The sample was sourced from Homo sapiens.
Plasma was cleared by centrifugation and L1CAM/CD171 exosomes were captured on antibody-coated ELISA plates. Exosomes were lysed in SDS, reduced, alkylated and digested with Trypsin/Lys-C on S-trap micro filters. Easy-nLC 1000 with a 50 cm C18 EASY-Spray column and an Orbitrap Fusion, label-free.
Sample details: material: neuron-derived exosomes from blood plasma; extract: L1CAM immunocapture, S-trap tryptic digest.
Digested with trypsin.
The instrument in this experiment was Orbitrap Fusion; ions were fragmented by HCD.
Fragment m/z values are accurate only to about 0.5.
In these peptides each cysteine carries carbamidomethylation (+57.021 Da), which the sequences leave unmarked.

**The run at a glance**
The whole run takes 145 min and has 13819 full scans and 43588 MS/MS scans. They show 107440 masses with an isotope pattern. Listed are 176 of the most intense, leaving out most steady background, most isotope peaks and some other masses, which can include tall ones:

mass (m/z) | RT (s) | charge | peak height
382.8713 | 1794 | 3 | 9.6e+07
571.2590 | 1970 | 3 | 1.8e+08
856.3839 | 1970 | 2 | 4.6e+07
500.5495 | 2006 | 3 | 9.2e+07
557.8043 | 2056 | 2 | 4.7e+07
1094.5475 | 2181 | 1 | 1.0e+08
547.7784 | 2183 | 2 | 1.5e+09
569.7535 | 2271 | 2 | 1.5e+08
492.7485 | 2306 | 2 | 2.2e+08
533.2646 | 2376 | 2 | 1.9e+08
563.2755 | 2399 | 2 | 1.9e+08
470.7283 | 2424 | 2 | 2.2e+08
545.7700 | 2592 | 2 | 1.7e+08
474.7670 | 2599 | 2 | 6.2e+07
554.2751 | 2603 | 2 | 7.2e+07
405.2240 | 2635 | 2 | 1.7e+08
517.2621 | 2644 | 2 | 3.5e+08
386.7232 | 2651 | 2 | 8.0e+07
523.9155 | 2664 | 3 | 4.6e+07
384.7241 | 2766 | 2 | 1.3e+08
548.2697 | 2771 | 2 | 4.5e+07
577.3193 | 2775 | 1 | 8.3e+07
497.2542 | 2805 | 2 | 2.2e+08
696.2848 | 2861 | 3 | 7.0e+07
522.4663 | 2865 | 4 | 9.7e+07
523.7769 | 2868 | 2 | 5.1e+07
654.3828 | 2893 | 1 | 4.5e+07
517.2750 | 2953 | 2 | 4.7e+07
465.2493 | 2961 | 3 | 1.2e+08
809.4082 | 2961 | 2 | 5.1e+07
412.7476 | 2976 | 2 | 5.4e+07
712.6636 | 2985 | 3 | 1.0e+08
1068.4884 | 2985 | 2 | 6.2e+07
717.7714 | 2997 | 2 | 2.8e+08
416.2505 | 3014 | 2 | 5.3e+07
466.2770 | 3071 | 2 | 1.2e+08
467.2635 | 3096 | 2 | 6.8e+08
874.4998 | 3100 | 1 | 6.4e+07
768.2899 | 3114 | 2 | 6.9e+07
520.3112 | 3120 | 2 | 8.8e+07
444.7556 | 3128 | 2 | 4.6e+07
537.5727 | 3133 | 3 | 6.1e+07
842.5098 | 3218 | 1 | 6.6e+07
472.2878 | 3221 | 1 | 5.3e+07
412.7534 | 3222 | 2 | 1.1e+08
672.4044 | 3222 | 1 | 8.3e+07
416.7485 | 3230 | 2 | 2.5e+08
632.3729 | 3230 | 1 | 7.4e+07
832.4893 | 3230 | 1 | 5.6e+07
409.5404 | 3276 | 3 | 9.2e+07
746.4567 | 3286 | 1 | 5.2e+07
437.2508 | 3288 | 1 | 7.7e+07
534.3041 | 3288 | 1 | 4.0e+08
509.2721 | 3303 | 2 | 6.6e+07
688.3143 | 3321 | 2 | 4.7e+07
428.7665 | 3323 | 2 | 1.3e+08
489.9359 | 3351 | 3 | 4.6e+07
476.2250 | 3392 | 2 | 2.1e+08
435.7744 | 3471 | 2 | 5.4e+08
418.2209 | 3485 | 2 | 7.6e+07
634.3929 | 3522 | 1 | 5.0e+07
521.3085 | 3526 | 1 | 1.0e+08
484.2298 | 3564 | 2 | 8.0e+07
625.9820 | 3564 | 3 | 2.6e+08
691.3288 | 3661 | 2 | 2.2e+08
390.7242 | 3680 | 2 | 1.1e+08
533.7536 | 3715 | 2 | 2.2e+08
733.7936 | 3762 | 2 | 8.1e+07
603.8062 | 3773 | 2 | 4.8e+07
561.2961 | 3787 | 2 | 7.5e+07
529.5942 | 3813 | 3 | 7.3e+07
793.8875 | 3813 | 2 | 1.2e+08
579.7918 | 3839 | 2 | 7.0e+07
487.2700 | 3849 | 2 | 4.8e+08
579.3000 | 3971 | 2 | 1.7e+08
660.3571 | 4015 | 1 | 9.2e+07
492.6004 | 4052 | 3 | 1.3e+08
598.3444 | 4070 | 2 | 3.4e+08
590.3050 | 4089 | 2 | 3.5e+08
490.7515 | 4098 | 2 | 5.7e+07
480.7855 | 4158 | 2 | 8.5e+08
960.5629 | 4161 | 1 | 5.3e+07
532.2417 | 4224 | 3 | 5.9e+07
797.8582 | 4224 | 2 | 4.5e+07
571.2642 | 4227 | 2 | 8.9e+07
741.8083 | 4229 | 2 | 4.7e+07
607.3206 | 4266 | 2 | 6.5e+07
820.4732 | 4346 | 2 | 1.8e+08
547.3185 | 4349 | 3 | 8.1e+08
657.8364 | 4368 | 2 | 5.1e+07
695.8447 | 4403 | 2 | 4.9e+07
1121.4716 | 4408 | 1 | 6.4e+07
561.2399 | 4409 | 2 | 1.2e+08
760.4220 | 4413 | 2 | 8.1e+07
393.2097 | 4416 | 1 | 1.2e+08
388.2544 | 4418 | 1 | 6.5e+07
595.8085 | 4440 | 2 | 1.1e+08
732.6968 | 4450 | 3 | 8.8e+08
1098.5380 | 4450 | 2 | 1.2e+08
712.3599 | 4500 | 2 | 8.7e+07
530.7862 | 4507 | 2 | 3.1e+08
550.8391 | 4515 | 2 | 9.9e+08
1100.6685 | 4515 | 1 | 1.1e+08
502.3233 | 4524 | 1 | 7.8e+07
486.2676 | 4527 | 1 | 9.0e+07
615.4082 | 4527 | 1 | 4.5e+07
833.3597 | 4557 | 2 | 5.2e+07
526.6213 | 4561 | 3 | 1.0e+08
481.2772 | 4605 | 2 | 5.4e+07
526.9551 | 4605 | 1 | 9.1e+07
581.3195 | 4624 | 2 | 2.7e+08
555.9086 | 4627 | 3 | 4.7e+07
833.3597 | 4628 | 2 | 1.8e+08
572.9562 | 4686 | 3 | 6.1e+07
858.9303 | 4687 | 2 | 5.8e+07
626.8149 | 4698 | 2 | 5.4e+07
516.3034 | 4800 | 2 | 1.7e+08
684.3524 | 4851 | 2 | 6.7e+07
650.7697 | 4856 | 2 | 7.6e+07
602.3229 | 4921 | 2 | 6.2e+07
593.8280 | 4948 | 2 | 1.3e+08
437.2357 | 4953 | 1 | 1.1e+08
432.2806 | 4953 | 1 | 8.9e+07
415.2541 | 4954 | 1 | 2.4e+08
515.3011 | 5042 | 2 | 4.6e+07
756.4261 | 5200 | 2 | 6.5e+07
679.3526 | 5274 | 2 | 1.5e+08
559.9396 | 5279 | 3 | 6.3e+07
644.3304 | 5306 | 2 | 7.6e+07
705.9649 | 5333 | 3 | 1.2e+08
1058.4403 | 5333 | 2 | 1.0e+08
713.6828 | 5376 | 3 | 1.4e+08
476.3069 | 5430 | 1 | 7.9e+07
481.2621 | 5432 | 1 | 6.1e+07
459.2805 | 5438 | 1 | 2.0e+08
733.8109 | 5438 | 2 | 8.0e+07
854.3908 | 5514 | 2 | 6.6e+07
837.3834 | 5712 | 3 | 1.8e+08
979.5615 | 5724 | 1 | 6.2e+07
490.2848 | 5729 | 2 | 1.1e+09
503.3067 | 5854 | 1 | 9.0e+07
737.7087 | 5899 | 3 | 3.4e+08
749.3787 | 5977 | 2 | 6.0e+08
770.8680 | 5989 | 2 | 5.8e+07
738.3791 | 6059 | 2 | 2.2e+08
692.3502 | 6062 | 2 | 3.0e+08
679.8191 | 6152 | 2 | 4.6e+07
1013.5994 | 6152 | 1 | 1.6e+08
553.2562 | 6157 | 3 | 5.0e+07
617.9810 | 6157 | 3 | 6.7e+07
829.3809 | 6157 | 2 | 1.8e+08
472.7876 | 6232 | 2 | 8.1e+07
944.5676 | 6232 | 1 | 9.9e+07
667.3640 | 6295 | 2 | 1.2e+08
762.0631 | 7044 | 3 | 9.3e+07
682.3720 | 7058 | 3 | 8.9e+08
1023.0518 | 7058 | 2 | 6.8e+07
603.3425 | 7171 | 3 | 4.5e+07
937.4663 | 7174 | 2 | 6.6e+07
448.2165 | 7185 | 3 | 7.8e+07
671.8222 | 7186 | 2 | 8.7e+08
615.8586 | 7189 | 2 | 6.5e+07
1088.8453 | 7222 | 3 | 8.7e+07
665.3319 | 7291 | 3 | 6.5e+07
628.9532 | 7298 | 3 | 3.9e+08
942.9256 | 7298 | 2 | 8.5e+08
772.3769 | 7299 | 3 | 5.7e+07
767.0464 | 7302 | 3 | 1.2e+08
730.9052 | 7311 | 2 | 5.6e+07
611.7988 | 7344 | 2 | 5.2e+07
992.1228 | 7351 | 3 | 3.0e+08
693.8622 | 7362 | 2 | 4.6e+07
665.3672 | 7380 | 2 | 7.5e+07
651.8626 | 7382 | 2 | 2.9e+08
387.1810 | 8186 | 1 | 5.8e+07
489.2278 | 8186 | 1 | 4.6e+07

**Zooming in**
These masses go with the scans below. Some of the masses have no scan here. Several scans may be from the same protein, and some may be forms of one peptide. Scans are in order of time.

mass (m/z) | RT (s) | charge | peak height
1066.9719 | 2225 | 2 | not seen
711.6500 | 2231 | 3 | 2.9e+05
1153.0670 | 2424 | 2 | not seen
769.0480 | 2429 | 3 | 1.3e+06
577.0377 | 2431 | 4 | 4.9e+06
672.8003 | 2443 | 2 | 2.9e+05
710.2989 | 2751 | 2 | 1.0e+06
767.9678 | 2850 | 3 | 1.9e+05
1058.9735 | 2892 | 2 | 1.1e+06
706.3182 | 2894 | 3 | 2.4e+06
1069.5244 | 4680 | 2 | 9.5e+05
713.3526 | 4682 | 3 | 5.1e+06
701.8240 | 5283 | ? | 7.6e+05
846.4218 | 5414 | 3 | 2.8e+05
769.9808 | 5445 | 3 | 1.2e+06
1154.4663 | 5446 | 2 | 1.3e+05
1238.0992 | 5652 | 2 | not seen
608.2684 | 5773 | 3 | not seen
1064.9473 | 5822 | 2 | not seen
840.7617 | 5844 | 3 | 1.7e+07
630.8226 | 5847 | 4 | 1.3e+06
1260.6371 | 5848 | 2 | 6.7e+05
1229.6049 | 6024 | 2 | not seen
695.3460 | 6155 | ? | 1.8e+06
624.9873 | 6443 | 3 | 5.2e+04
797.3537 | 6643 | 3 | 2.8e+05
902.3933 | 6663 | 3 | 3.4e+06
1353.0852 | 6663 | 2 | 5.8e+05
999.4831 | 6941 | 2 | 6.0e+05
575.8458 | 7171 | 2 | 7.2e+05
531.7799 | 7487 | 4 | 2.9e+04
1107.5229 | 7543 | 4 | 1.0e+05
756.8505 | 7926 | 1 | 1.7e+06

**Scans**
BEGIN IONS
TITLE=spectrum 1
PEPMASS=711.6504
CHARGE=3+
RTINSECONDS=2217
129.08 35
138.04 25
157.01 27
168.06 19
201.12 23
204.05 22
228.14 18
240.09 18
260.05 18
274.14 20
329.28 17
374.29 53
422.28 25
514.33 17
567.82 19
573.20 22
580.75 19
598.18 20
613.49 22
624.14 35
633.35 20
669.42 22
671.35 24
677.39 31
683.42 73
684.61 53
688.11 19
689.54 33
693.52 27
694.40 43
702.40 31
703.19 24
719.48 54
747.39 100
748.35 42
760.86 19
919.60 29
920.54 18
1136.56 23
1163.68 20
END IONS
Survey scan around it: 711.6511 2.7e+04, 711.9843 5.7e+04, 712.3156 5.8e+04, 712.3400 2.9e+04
Match: GVAEQQQQQGCGDPEVM(ox)QK (confidence 90%)
Assigned peaks: 129.08 -> a2 or y1-H2O, 157.01 -> b2, 228.14 -> b3, 329.28 -> a4, 374.29 -> y6²⁺, 422.28 -> y3, 613.49 -> b6, 688.11 -> y12-H2O²⁺, 747.39 -> y6, 748.35 -> y6+i, 760.86 -> y13²⁺, 919.60 -> y8, 920.54 -> y8+i, 1136.56 -> y10

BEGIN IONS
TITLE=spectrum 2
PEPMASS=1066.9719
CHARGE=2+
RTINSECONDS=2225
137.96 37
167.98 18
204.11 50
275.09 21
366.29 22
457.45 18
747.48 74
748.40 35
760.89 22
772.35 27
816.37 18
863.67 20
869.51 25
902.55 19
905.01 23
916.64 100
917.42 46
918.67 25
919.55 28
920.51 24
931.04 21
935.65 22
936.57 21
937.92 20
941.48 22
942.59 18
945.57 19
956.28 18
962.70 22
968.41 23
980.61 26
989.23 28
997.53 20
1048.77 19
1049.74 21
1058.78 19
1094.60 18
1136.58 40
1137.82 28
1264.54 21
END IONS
The same neutral mass as scan 1, at another charge and at about the same time. Recurring here: that scan's y6, y8, y10 and y13²⁺.
Match: GVAEQQQQQGCGDPEVM(ox)QK (confidence 90%)
Assigned peaks: 747.48 -> y6, 748.40 -> y6+i, 760.89 -> y13²⁺, 869.51 -> b8, 902.55 -> y8-NH3, 919.55 -> y8, 989.23 -> y17²⁺, 997.53 -> b9, 1136.58 -> y10, 1264.54 -> y11

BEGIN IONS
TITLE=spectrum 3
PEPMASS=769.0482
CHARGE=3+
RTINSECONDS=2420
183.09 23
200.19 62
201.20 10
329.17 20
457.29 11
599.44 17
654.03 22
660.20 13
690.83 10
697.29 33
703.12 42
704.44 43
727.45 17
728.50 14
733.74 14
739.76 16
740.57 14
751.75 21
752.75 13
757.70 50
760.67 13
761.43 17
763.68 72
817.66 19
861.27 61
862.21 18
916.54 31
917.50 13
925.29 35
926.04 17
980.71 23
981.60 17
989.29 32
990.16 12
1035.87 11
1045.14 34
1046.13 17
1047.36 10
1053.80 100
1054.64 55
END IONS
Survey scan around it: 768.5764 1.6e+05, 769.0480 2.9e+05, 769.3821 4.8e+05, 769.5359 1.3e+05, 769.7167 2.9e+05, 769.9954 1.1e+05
Match: AQEQQSLIHTNQAESHTAVGR (confidence 99%)
Assigned peaks: 183.09 -> b2-NH3, 200.19 -> b2, 329.17 -> b3, 457.29 -> b4, 703.12 -> y19³⁺, 704.44 -> y13²⁺, 727.45 -> y7, 817.66 -> y15²⁺, 861.27 -> y16²⁺, 925.29 -> y17²⁺, 989.29 -> y18²⁺, 1053.80 -> y19²⁺

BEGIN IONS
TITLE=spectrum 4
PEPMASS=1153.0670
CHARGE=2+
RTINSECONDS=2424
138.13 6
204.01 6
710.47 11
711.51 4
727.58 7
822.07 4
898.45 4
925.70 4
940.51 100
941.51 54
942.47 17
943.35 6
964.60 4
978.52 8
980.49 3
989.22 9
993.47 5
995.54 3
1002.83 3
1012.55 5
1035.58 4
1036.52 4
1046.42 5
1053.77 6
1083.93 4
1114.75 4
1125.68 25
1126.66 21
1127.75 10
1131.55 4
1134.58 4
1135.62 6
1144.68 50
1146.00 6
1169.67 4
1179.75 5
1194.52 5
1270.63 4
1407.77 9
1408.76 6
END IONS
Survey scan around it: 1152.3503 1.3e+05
Same neutral mass as scan 3, at another charge and at about the same time. Recurring here: scan 3's y7, y18²⁺ and y19²⁺.
Match: AQEQQSLIHTNQAESHTAVGR (confidence 90%)
Assigned peaks: 710.47 -> y7-NH3, 711.51 -> y7-NH3+i, 727.58 -> y7, 898.45 -> b8, 989.22 -> y18²⁺, 1035.58 -> b9, 1053.77 -> y19²⁺, 1169.67 -> y11, 1270.63 -> y12, 1407.77 -> y13, 1408.76 -> y13+i

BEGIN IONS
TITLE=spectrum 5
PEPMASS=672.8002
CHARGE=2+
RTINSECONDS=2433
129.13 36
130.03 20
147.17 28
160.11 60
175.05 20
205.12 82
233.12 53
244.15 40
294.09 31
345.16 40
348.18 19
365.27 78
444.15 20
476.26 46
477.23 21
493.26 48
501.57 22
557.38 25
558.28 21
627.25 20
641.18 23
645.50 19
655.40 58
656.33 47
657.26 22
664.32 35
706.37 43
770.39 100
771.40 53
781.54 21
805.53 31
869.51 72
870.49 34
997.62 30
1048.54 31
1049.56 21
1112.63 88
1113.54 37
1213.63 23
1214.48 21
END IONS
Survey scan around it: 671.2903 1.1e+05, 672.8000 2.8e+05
Match: MTDQVNYQAM(ox)K (confidence 99%)
Assigned peaks: 129.13 -> y1-H2O, 147.17 -> y1, 205.12 -> a2, 233.12 -> b2, 294.09 -> y2, 348.18 -> b3, 365.27 -> y3, 476.26 -> b4, 493.26 -> y4, 656.33 -> y5, 657.26 -> y5+i, 770.39 -> y6, 771.40 -> y6+i, 869.51 -> y7, 870.49 -> y7+i, 997.62 -> y8, 1112.63 -> y9, 1113.54 -> y9+i, 1213.63 -> y10, 1214.48 -> y10+i

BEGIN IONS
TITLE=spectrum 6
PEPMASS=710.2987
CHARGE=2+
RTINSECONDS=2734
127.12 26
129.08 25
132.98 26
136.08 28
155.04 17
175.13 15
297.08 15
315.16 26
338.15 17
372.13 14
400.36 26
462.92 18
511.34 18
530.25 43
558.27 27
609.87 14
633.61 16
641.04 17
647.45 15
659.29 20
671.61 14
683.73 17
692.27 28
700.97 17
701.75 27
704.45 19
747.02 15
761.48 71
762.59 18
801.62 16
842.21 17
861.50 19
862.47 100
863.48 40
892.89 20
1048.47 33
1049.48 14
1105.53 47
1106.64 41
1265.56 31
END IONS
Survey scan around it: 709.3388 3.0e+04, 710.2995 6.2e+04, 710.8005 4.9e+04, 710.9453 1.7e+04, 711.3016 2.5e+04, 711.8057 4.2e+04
Match: GPCGWTGGSCPQR (confidence 99%)
Assigned peaks: 127.12 -> a2, 155.04 -> b2, 175.13 -> y1, 297.08 -> b3-H2O, 315.16 -> b3, 372.13 -> b4, 400.36 -> y3, 530.25 -> a5, 558.27 -> b5, 633.61 -> y11²⁺, 647.45 -> y5, 659.29 -> b6, 704.45 -> y6, 761.48 -> y7, 762.59 -> y7+i, 862.47 -> y8, 863.48 -> y8+i, 1048.47 -> y9, 1049.48 -> y9+i, 1105.53 -> y10, 1106.64 -> y10+i, 1265.56 -> y11

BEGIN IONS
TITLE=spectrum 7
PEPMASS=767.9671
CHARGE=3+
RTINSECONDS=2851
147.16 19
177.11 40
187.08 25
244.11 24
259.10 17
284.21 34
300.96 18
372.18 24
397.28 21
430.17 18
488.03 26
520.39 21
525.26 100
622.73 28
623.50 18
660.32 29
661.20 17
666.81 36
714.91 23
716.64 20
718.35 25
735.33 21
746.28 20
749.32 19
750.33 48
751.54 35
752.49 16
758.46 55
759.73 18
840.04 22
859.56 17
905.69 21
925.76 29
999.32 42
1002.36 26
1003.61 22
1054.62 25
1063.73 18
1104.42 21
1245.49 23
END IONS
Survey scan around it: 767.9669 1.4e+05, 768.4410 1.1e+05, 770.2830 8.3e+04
Match: GGSGGSHGGGSGFGGESGGSYGGGEEAS (confidence 90%)
Assigned peaks: 177.11 -> y2, 259.10 -> b4, 666.81 -> b17²⁺, 714.91 -> b19-H2O²⁺, 758.46 -> b20-H2O²⁺, 840.04 -> b21-H2O²⁺, 905.69 -> b23²⁺, 999.32 -> b25²⁺, 1002.36 -> b13, 1054.62 -> b26-H2O²⁺, 1063.73 -> b26²⁺, 1245.49 -> b16

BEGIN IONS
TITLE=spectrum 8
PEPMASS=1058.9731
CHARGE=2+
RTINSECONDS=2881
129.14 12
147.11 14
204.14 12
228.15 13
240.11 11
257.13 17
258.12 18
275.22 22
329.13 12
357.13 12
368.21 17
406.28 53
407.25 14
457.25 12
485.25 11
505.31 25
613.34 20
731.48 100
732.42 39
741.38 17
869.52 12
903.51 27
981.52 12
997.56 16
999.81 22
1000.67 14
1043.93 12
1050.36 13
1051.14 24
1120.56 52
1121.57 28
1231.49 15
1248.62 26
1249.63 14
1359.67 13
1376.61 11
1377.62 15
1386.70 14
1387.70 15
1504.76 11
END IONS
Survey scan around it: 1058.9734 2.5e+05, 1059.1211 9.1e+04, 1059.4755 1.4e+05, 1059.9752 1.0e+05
Against scan 2, this peptide measures about 16.00 Da lighter. Shared peaks include scan 2's b8 and b9. Shifted by that mass: scan 2's y6 to 731.48, y8 to 903.51, y10 to 1120.56, y11 to 1248.62.
Match: GVAEQQQQQGCGDPEVMQK (confidence 99%)
Assigned peaks: 129.14 -> a2 or y1-H2O, 147.11 -> y1, 228.15 -> b3, 257.13 -> y2-H2O, 258.12 -> y2-NH3, 275.22 -> y2, 357.13 -> b4, 406.28 -> y3, 407.25 -> y3+i, 457.25 -> a5, 485.25 -> b5, 505.31 -> y4, 613.34 -> b6, 731.48 -> y6, 732.42 -> y6+i, 741.38 -> b7, 869.52 -> b8, 903.51 -> y8, 997.56 -> b9, 1050.36 -> precursor-H2O²⁺, 1120.56 -> y10, 1121.57 -> y10+i, 1231.49 -> y11-NH3, 1248.62 -> y11, 1249.63 -> y11+i, 1359.67 -> y12-NH3, 1376.61 -> y12, 1386.70 -> b13, 1387.70 -> b13+i, 1504.76 -> y13

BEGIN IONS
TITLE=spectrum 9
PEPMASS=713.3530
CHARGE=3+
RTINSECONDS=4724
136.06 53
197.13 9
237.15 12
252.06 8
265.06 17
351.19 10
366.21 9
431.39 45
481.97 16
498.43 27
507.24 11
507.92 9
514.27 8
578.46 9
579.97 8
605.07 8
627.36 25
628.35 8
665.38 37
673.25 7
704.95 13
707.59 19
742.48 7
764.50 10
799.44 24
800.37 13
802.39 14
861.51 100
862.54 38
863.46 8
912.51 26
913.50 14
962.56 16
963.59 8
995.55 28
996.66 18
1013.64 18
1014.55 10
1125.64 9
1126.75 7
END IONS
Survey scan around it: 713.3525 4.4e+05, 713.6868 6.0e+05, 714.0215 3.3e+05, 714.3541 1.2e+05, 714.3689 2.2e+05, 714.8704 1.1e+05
Match: HNVYIN(deam)GITYTPVSSTNEK (confidence 99%)
Assigned peaks: 136.06 -> immonium Y, 252.06 -> b2, 351.19 -> b3, 431.39 -> y8²⁺, 481.97 -> y9²⁺, 498.43 -> b9-H2O²⁺, 507.24 -> b9²⁺, 514.27 -> b4, 578.46 -> y5, 579.97 -> b10-H2O²⁺, 605.07 -> y11-H2O²⁺, 627.36 -> b5, 628.35 -> b5+i, 665.38 -> y6, 707.59 -> precursor-H2O³⁺, 742.48 -> b6, 764.50 -> y7, 799.44 -> b7, 800.37 -> b7+i, 861.51 -> y8, 862.54 -> y8+i, 912.51 -> b8, 913.50 -> b8+i, 962.56 -> y9, 963.59 -> y9+i, 995.55 -> b9-H2O, 1013.64 -> b9, 1014.55 -> b9+i, 1125.64 -> y10, 1126.75 -> y10+i

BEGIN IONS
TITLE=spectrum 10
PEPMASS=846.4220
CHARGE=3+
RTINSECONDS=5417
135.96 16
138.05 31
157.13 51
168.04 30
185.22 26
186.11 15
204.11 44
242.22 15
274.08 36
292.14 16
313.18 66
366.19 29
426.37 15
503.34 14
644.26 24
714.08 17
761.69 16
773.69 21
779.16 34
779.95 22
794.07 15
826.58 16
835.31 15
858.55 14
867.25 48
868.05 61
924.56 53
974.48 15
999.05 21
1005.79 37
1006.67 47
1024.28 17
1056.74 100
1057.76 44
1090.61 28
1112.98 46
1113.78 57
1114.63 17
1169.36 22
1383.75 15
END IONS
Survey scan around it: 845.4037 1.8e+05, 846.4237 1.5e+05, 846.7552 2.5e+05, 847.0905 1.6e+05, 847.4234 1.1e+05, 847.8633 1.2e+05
Match: AIQLTYNPDESSKPN(deam)M(ox)IDAATLK (confidence 80%)
Assigned peaks: 135.96 -> immonium Y, 157.13 -> a2, 185.22 -> b2, 242.22 -> y2-H2O, 313.18 -> b3, 366.19 -> y7²⁺, 426.37 -> b4, 503.34 -> y5, 761.69 -> y14²⁺, 858.55 -> y16-H2O²⁺, 867.25 -> y16²⁺, 924.56 -> y17²⁺, 1005.79 -> y18²⁺, 1056.74 -> y19²⁺, 1090.61 -> y10, 1112.98 -> y20²⁺

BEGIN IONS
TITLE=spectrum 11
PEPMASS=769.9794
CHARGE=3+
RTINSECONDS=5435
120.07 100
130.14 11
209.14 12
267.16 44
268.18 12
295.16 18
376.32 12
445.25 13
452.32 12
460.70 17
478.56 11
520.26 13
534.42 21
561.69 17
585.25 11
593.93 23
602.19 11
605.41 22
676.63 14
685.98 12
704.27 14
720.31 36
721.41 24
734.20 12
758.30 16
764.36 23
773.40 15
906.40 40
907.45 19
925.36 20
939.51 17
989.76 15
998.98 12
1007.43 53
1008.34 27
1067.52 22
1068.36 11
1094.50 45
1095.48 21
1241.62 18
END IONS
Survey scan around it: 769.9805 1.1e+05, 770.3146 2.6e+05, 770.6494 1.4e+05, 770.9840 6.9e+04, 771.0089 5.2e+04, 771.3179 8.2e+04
Match: FFTSHN(deam)GM(ox)QFSTWDNDNDK (confidence 85%) or FFTSHNGM(ox)Q(deam)FSTWDNDNDK (confidence 10%)
Assigned peaks for the leading candidate: 120.07 -> immonium F, 130.14 -> y1-NH3, 267.16 -> a2, 295.16 -> b2, 376.32 -> y3, 534.42 -> b9²⁺, 605.41 -> y5, 720.31 -> y6, 906.40 -> y7, 907.45 -> y7+i, 939.51 -> b8, 1007.43 -> y8, 1008.34 -> y8+i, 1067.52 -> b9, 1068.36 -> b9+i, 1094.50 -> y9, 1095.48 -> y9+i, 1241.62 -> y10

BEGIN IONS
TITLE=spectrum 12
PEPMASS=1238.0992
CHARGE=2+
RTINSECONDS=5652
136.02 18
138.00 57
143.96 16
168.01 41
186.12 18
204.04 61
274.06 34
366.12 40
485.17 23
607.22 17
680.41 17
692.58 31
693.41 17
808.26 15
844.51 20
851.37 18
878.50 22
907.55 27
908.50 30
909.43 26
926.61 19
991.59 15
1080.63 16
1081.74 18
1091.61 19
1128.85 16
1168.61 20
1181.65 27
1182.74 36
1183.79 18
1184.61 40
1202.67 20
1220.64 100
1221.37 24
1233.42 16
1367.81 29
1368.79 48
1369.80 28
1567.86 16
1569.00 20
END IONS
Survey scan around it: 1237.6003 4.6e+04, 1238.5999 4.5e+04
Match: M(ox)SGDLSSNVTVSVTSSTISSNVASK with an M+1 precursor (confidence 80%) or M(ox)SGDLSSNVTVSVTSSTISSN(deam)VASK (confidence 5%)
Assigned peaks for the leading candidate: 274.06 -> b3-H2O, 607.22 -> b6, 692.58 -> y7, 693.41 -> y7+i, 808.26 -> b8, 907.55 -> b9, 991.59 -> b10-NH3, 1080.63 -> y11, 1181.65 -> y12, 1367.81 -> y14, 1567.86 -> y16, 1569.00 -> b16

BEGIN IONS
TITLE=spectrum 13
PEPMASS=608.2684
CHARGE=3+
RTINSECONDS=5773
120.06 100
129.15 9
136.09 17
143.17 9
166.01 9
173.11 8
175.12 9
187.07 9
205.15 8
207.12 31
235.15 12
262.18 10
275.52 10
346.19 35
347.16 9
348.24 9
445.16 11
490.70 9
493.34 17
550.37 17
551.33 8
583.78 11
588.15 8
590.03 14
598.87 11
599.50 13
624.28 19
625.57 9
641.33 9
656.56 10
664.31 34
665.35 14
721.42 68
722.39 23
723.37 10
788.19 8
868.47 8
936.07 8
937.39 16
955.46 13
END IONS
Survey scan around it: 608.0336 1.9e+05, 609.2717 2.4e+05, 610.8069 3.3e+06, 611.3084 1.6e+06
Match: SFGGGSGFSGGGFGGGGFGGGR (confidence 90%)
Assigned peaks: 120.06 -> immonium F, 175.12 -> y1, 207.12 -> a2, 235.15 -> b2, 346.19 -> y4, 493.34 -> y5, 550.37 -> y6, 551.33 -> y6+i, 664.31 -> y8, 665.35 -> y8+i, 721.42 -> y9, 722.39 -> y9+i, 868.47 -> y10, 955.46 -> b12

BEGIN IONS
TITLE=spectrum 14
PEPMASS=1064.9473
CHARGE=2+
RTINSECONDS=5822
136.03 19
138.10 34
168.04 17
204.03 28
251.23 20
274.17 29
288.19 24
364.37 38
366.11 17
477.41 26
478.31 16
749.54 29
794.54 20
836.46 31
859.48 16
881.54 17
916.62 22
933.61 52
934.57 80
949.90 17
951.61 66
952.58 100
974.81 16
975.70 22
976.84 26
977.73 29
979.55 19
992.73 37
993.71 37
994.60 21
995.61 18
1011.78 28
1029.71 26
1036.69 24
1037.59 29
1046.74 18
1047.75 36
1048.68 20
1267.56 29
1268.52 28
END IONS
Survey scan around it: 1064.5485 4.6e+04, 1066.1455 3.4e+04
Match: FSAVGEASICEDDWNSGER (confidence 55%)
Assigned peaks: 288.19 -> b3-H2O, 749.54 -> b8, 1267.56 -> y10, 1268.52 -> y10+i

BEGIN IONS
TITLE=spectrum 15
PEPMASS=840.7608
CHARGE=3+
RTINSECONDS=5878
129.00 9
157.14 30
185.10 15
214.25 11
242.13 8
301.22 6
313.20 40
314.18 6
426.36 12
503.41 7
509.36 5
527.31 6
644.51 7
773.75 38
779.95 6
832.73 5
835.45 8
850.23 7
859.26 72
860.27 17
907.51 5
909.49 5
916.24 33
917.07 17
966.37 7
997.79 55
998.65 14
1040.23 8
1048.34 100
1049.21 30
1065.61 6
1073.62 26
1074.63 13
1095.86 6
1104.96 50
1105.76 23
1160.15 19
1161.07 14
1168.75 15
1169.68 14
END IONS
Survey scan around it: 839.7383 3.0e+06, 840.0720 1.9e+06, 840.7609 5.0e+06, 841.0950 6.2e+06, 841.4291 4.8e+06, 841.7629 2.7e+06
Match: AIQLTYNPDESSKPNMIDAATLK (confidence 90%)
Assigned peaks: 129.00 -> y1-H2O, 157.14 -> a2, 185.10 -> b2, 242.13 -> y2-H2O, 313.20 -> b3, 426.36 -> b4, 503.41 -> y5, 509.36 -> b5-H2O, 527.31 -> b5, 859.26 -> y16²⁺, 916.24 -> y17²⁺, 997.79 -> y18²⁺, 1048.34 -> y19²⁺, 1073.62 -> y10, 1074.63 -> y10+i, 1104.96 -> y20²⁺, 1168.75 -> y21²⁺

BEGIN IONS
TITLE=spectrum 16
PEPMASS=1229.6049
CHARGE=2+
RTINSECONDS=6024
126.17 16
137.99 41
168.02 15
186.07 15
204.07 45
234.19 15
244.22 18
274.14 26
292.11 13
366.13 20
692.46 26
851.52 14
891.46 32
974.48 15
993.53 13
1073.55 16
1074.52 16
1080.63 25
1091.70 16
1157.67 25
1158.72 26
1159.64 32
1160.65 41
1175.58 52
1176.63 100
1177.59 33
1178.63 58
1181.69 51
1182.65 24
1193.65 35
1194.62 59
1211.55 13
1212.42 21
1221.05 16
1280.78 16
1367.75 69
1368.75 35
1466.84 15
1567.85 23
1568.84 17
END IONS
Match: MSGDLSSNVTVSVTSSTISSNVASK (confidence 90%)
Assigned peaks: 234.19 -> y2, 692.46 -> y7, 891.46 -> b9, 974.48 -> b10-H2O, 993.53 -> y10, 1073.55 -> b11-H2O, 1074.52 -> b11-NH3, 1080.63 -> y11, 1091.70 -> b11, 1160.65 -> b12-H2O, 1178.63 -> b12, 1181.69 -> y12, 1182.65 -> y12+i, 1280.78 -> y13, 1367.75 -> y14, 1368.75 -> y14+i, 1466.84 -> y15, 1567.85 -> y16, 1568.84 -> y16+i

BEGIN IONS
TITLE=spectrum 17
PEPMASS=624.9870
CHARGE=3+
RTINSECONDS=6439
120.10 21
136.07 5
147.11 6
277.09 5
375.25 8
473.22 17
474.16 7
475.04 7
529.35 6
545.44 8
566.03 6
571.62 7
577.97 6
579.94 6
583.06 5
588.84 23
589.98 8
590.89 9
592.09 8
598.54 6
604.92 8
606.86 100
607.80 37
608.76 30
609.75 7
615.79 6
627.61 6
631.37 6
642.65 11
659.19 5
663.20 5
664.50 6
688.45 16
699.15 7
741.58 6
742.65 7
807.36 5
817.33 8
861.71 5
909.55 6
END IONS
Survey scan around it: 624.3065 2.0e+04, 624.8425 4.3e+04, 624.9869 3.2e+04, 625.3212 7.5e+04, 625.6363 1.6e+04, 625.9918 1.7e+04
Match: ITGLDAAGPLFEGSAPSNR (confidence 90%)
Assigned peaks: 120.10 -> immonium F, 473.22 -> y4, 474.16 -> y4+i, 631.37 -> y6, 688.45 -> y7, 817.33 -> y8, 909.55 -> b10

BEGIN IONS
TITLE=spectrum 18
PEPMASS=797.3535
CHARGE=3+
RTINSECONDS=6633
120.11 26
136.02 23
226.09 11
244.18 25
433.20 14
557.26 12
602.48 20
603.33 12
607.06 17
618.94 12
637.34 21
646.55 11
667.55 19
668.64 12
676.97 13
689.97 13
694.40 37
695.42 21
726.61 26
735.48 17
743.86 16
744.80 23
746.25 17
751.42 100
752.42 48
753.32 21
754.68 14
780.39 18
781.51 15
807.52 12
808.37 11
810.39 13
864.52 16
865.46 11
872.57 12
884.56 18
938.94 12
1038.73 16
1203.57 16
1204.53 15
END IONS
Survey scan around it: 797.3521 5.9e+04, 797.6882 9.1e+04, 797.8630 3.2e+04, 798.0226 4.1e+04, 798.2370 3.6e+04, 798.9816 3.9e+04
Match: FGYSYGGGSGGGFSASSLGGGFGGGSR (confidence 60%)
Assigned peaks: 120.11 -> immonium F, 136.02 -> immonium Y, 244.18 -> y2-H2O, 433.20 -> y5, 637.34 -> y7, 676.97 -> b15²⁺, 694.40 -> y8, 695.42 -> y8+i, 751.42 -> y9, 752.42 -> y9+i, 864.52 -> y10, 865.46 -> y10+i

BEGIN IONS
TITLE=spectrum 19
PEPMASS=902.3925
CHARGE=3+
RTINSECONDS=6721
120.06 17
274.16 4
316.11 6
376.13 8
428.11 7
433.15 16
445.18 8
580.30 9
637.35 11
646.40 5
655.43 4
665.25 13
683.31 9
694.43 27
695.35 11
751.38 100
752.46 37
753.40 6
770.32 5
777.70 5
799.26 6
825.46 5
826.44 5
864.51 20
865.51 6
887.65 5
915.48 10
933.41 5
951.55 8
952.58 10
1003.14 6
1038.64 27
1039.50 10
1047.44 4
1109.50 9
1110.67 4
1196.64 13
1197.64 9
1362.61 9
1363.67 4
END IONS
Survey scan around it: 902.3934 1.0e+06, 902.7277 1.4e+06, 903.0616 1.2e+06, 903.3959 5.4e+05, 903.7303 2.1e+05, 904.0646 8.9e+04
Match: GGGGSFGYSYGGGSGGGFSASSLGGGFGGGSR (confidence 99%)
Assigned peaks: 120.06 -> immonium F, 316.11 -> b5, 433.15 -> y5, 445.18 -> b6-H2O, 580.30 -> y6, 637.35 -> y7, 665.25 -> b8-H2O, 683.31 -> b8, 694.43 -> y8, 695.35 -> y8+i, 751.38 -> y9, 752.46 -> y9+i, 770.32 -> b9, 825.46 -> b20-H2O²⁺, 864.51 -> y10, 865.51 -> y10+i, 915.48 -> b10-H2O, 933.41 -> b10, 951.55 -> y11, 1003.14 -> y24-H2O²⁺, 1038.64 -> y12, 1039.50 -> y12+i, 1047.44 -> b12, 1109.50 -> y13, 1110.67 -> y13+i, 1196.64 -> y14, 1197.64 -> y14+i, 1362.61 -> b17, 1363.67 -> b17+i

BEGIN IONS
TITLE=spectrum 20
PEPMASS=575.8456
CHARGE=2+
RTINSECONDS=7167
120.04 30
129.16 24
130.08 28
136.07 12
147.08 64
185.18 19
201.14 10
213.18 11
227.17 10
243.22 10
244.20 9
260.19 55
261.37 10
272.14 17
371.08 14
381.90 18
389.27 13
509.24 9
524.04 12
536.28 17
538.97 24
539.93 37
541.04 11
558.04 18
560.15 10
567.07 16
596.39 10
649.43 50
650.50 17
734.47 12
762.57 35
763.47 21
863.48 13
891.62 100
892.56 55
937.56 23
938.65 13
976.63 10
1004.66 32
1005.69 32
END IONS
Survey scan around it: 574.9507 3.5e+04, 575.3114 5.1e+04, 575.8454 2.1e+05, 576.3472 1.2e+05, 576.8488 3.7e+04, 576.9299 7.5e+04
Match: LVHEIGLELK (confidence 98%)
Assigned peaks: 129.16 -> y1-H2O, 130.08 -> y1-NH3, 147.08 -> y1, 185.18 -> a2, 213.18 -> b2, 243.22 -> y2-NH3, 260.19 -> y2, 381.90 -> b7²⁺, 389.27 -> y3, 567.07 -> precursor-H2O²⁺, 649.43 -> b6, 650.50 -> b6+i, 734.47 -> a7, 762.57 -> b7, 763.47 -> b7+i, 891.62 -> b8, 892.56 -> b8+i, 976.63 -> a9, 1004.66 -> b9

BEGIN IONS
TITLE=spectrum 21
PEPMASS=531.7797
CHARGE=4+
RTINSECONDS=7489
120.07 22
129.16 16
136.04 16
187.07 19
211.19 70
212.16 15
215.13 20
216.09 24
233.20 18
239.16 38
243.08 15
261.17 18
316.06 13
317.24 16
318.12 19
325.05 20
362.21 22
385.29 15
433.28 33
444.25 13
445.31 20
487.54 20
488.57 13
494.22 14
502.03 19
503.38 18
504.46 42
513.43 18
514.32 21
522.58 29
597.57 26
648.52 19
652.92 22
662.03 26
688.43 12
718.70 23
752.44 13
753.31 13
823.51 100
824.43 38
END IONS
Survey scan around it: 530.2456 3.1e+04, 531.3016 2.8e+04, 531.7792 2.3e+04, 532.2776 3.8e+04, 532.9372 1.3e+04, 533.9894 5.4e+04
Match: ADLEMQIESLKEELAYLK with an M+1 precursor (confidence 85%)
Assigned peaks: 129.16 -> y1-H2O, 136.04 -> immonium Y, 187.07 -> b2, 243.08 -> y2-NH3, 433.28 -> y7²⁺, 494.22 -> y4, 597.57 -> y10²⁺, 662.03 -> y11²⁺, 688.43 -> b6, 718.70 -> y12²⁺

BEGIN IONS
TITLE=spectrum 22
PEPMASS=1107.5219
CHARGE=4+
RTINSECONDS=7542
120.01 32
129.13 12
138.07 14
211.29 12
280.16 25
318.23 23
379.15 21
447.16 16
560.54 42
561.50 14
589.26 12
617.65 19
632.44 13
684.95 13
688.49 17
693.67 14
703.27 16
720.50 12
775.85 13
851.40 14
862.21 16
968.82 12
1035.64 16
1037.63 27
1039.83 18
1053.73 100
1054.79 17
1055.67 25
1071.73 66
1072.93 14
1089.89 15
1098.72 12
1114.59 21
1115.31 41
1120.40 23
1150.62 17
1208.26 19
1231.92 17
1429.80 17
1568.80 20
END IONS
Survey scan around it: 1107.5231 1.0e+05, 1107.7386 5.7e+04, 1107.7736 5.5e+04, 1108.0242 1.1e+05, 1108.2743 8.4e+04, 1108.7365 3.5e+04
Match: CGPPPPIDNGDITSFPLSVYAPASSVEYQCQNLYQLEGNK with an M+1 precursor (confidence 50%)
Assigned peaks: 120.01 -> immonium F, 129.13 -> y1-H2O, 318.23 -> y3, 447.16 -> y4, 560.54 -> y5, 561.50 -> y5+i, 617.65 -> b12²⁺, 688.49 -> y6, 851.40 -> y7, 1055.67 -> b20-H2O²⁺, 1114.59 -> y19²⁺, 1120.40 -> b11, 1231.92 -> y21²⁺, 1429.80 -> y25²⁺, 1568.80 -> b15

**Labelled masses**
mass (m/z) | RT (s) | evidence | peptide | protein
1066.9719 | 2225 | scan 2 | GVAEQQQQQGCGDPEVM(ox)QK | MMRN1
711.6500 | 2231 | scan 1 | GVAEQQQQQGCGDPEVM(ox)QK | MMRN1
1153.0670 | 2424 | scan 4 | AQEQQSLIHTNQAESHTAVGR | MMRN1
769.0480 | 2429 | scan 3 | AQEQQSLIHTNQAESHTAVGR | MMRN1
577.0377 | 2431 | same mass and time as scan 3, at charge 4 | AQEQQSLIHTNQAESHTAVGR | MMRN1
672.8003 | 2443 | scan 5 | MTDQVNYQAM(ox)K | MMRN1
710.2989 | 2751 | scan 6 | GPCGWTGGSCPQR | MMRN1
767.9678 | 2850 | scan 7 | GGSGGSHGGGSGFGGESGGSYGGGEEAS | KRT9 (or a close relative), a contaminant
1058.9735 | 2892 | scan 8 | GVAEQQQQQGCGDPEVMQK | MMRN1
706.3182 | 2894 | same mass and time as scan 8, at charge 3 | GVAEQQQQQGCGDPEVMQK | MMRN1
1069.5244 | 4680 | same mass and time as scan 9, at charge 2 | HNVYIN(deam)GITYTPVSSTNEK | A2M
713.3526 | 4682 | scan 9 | HNVYIN(deam)GITYTPVSSTNEK | A2M
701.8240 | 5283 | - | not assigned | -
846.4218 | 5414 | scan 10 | AIQLTYNPDESSKPN(deam)M(ox)IDAATLK (uncertain) | FGG, if the peptide is right
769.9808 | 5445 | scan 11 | FFTSHN(deam)GM(ox)QFSTWDNDNDK (site uncertain) | FGG
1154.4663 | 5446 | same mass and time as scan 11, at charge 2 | FFTSHN(deam)GM(ox)QFSTWDNDNDK (site uncertain) | FGG
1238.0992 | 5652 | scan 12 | M(ox)SGDLSSNVTVSVTSSTISSNVASK with an M+1 precursor (uncertain) | KRT2 (or a close relative), a contaminant
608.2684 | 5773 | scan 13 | SFGGGSGFSGGGFGGGGFGGGR | KRT2 (or a close relative), a contaminant
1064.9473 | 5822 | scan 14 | FSAVGEASICEDDWNSGER (uncertain) | IGHM, if the peptide is right
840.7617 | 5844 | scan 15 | AIQLTYNPDESSKPNMIDAATLK | FGG
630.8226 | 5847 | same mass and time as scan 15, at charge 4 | AIQLTYNPDESSKPNMIDAATLK | FGG
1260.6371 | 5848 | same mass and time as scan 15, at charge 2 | AIQLTYNPDESSKPNMIDAATLK | FGG
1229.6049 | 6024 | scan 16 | MSGDLSSNVTVSVTSSTISSNVASK | KRT2 (or a close relative), a contaminant
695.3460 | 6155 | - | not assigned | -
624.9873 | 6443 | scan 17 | ITGLDAAGPLFEGSAPSNR | LIPC
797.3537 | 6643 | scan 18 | FGYSYGGGSGGGFSASSLGGGFGGGSR (uncertain) | KRT9 (or a close relative), a contaminant, if the peptide is right
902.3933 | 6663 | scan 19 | GGGGSFGYSYGGGSGGGFSASSLGGGFGGGSR | KRT9 (or a close relative), a contaminant
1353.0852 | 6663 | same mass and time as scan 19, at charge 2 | GGGGSFGYSYGGGSGGGFSASSLGGGFGGGSR | KRT9 (or a close relative), a contaminant
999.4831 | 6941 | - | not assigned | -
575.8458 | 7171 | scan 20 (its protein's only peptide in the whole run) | LVHEIGLELK | TRUB2 (rests on one peptide)
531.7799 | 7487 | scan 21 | ADLEMQIESLKEELAYLK with an M+1 precursor | KRT14 (or a close relative), a contaminant
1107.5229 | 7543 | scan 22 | CGPPPPIDNGDITSFPLSVYAPASSVEYQCQNLYQLEGNK with an M+1 precursor (only a guess) | CFH (or a close relative), if the peptide is right
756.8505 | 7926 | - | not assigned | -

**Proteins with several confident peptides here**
- Scans 1, 2, 3, 4, 5, 6 and 8: 4 peptides of Multimerin-1 (MMRN1, Q13201). These scans cover residues 236-248 and 284-334 of its 1228 residues.
- Scans 7 and 19: 2 peptides of Keratin, type I cytoskeletal 9 (KRT9, P35527), a common contaminant. These scans cover residues 64-95 and 580-607 of its 623 residues. Scan 18 may belong here too.
- Scans 11 and 15: 2 peptides of Fibrinogen gamma chain (FGG, P02679). These scans cover residues 89-111 and 329-347 of its 453 residues. Scan 10 may belong here too.
- Scans 12, 13 and 16: 2 peptides of Keratin, type II cytoskeletal 2 epidermal (KRT2, P35908), a common contaminant. These scans cover residues 101-122 and 491-515 of its 639 residues.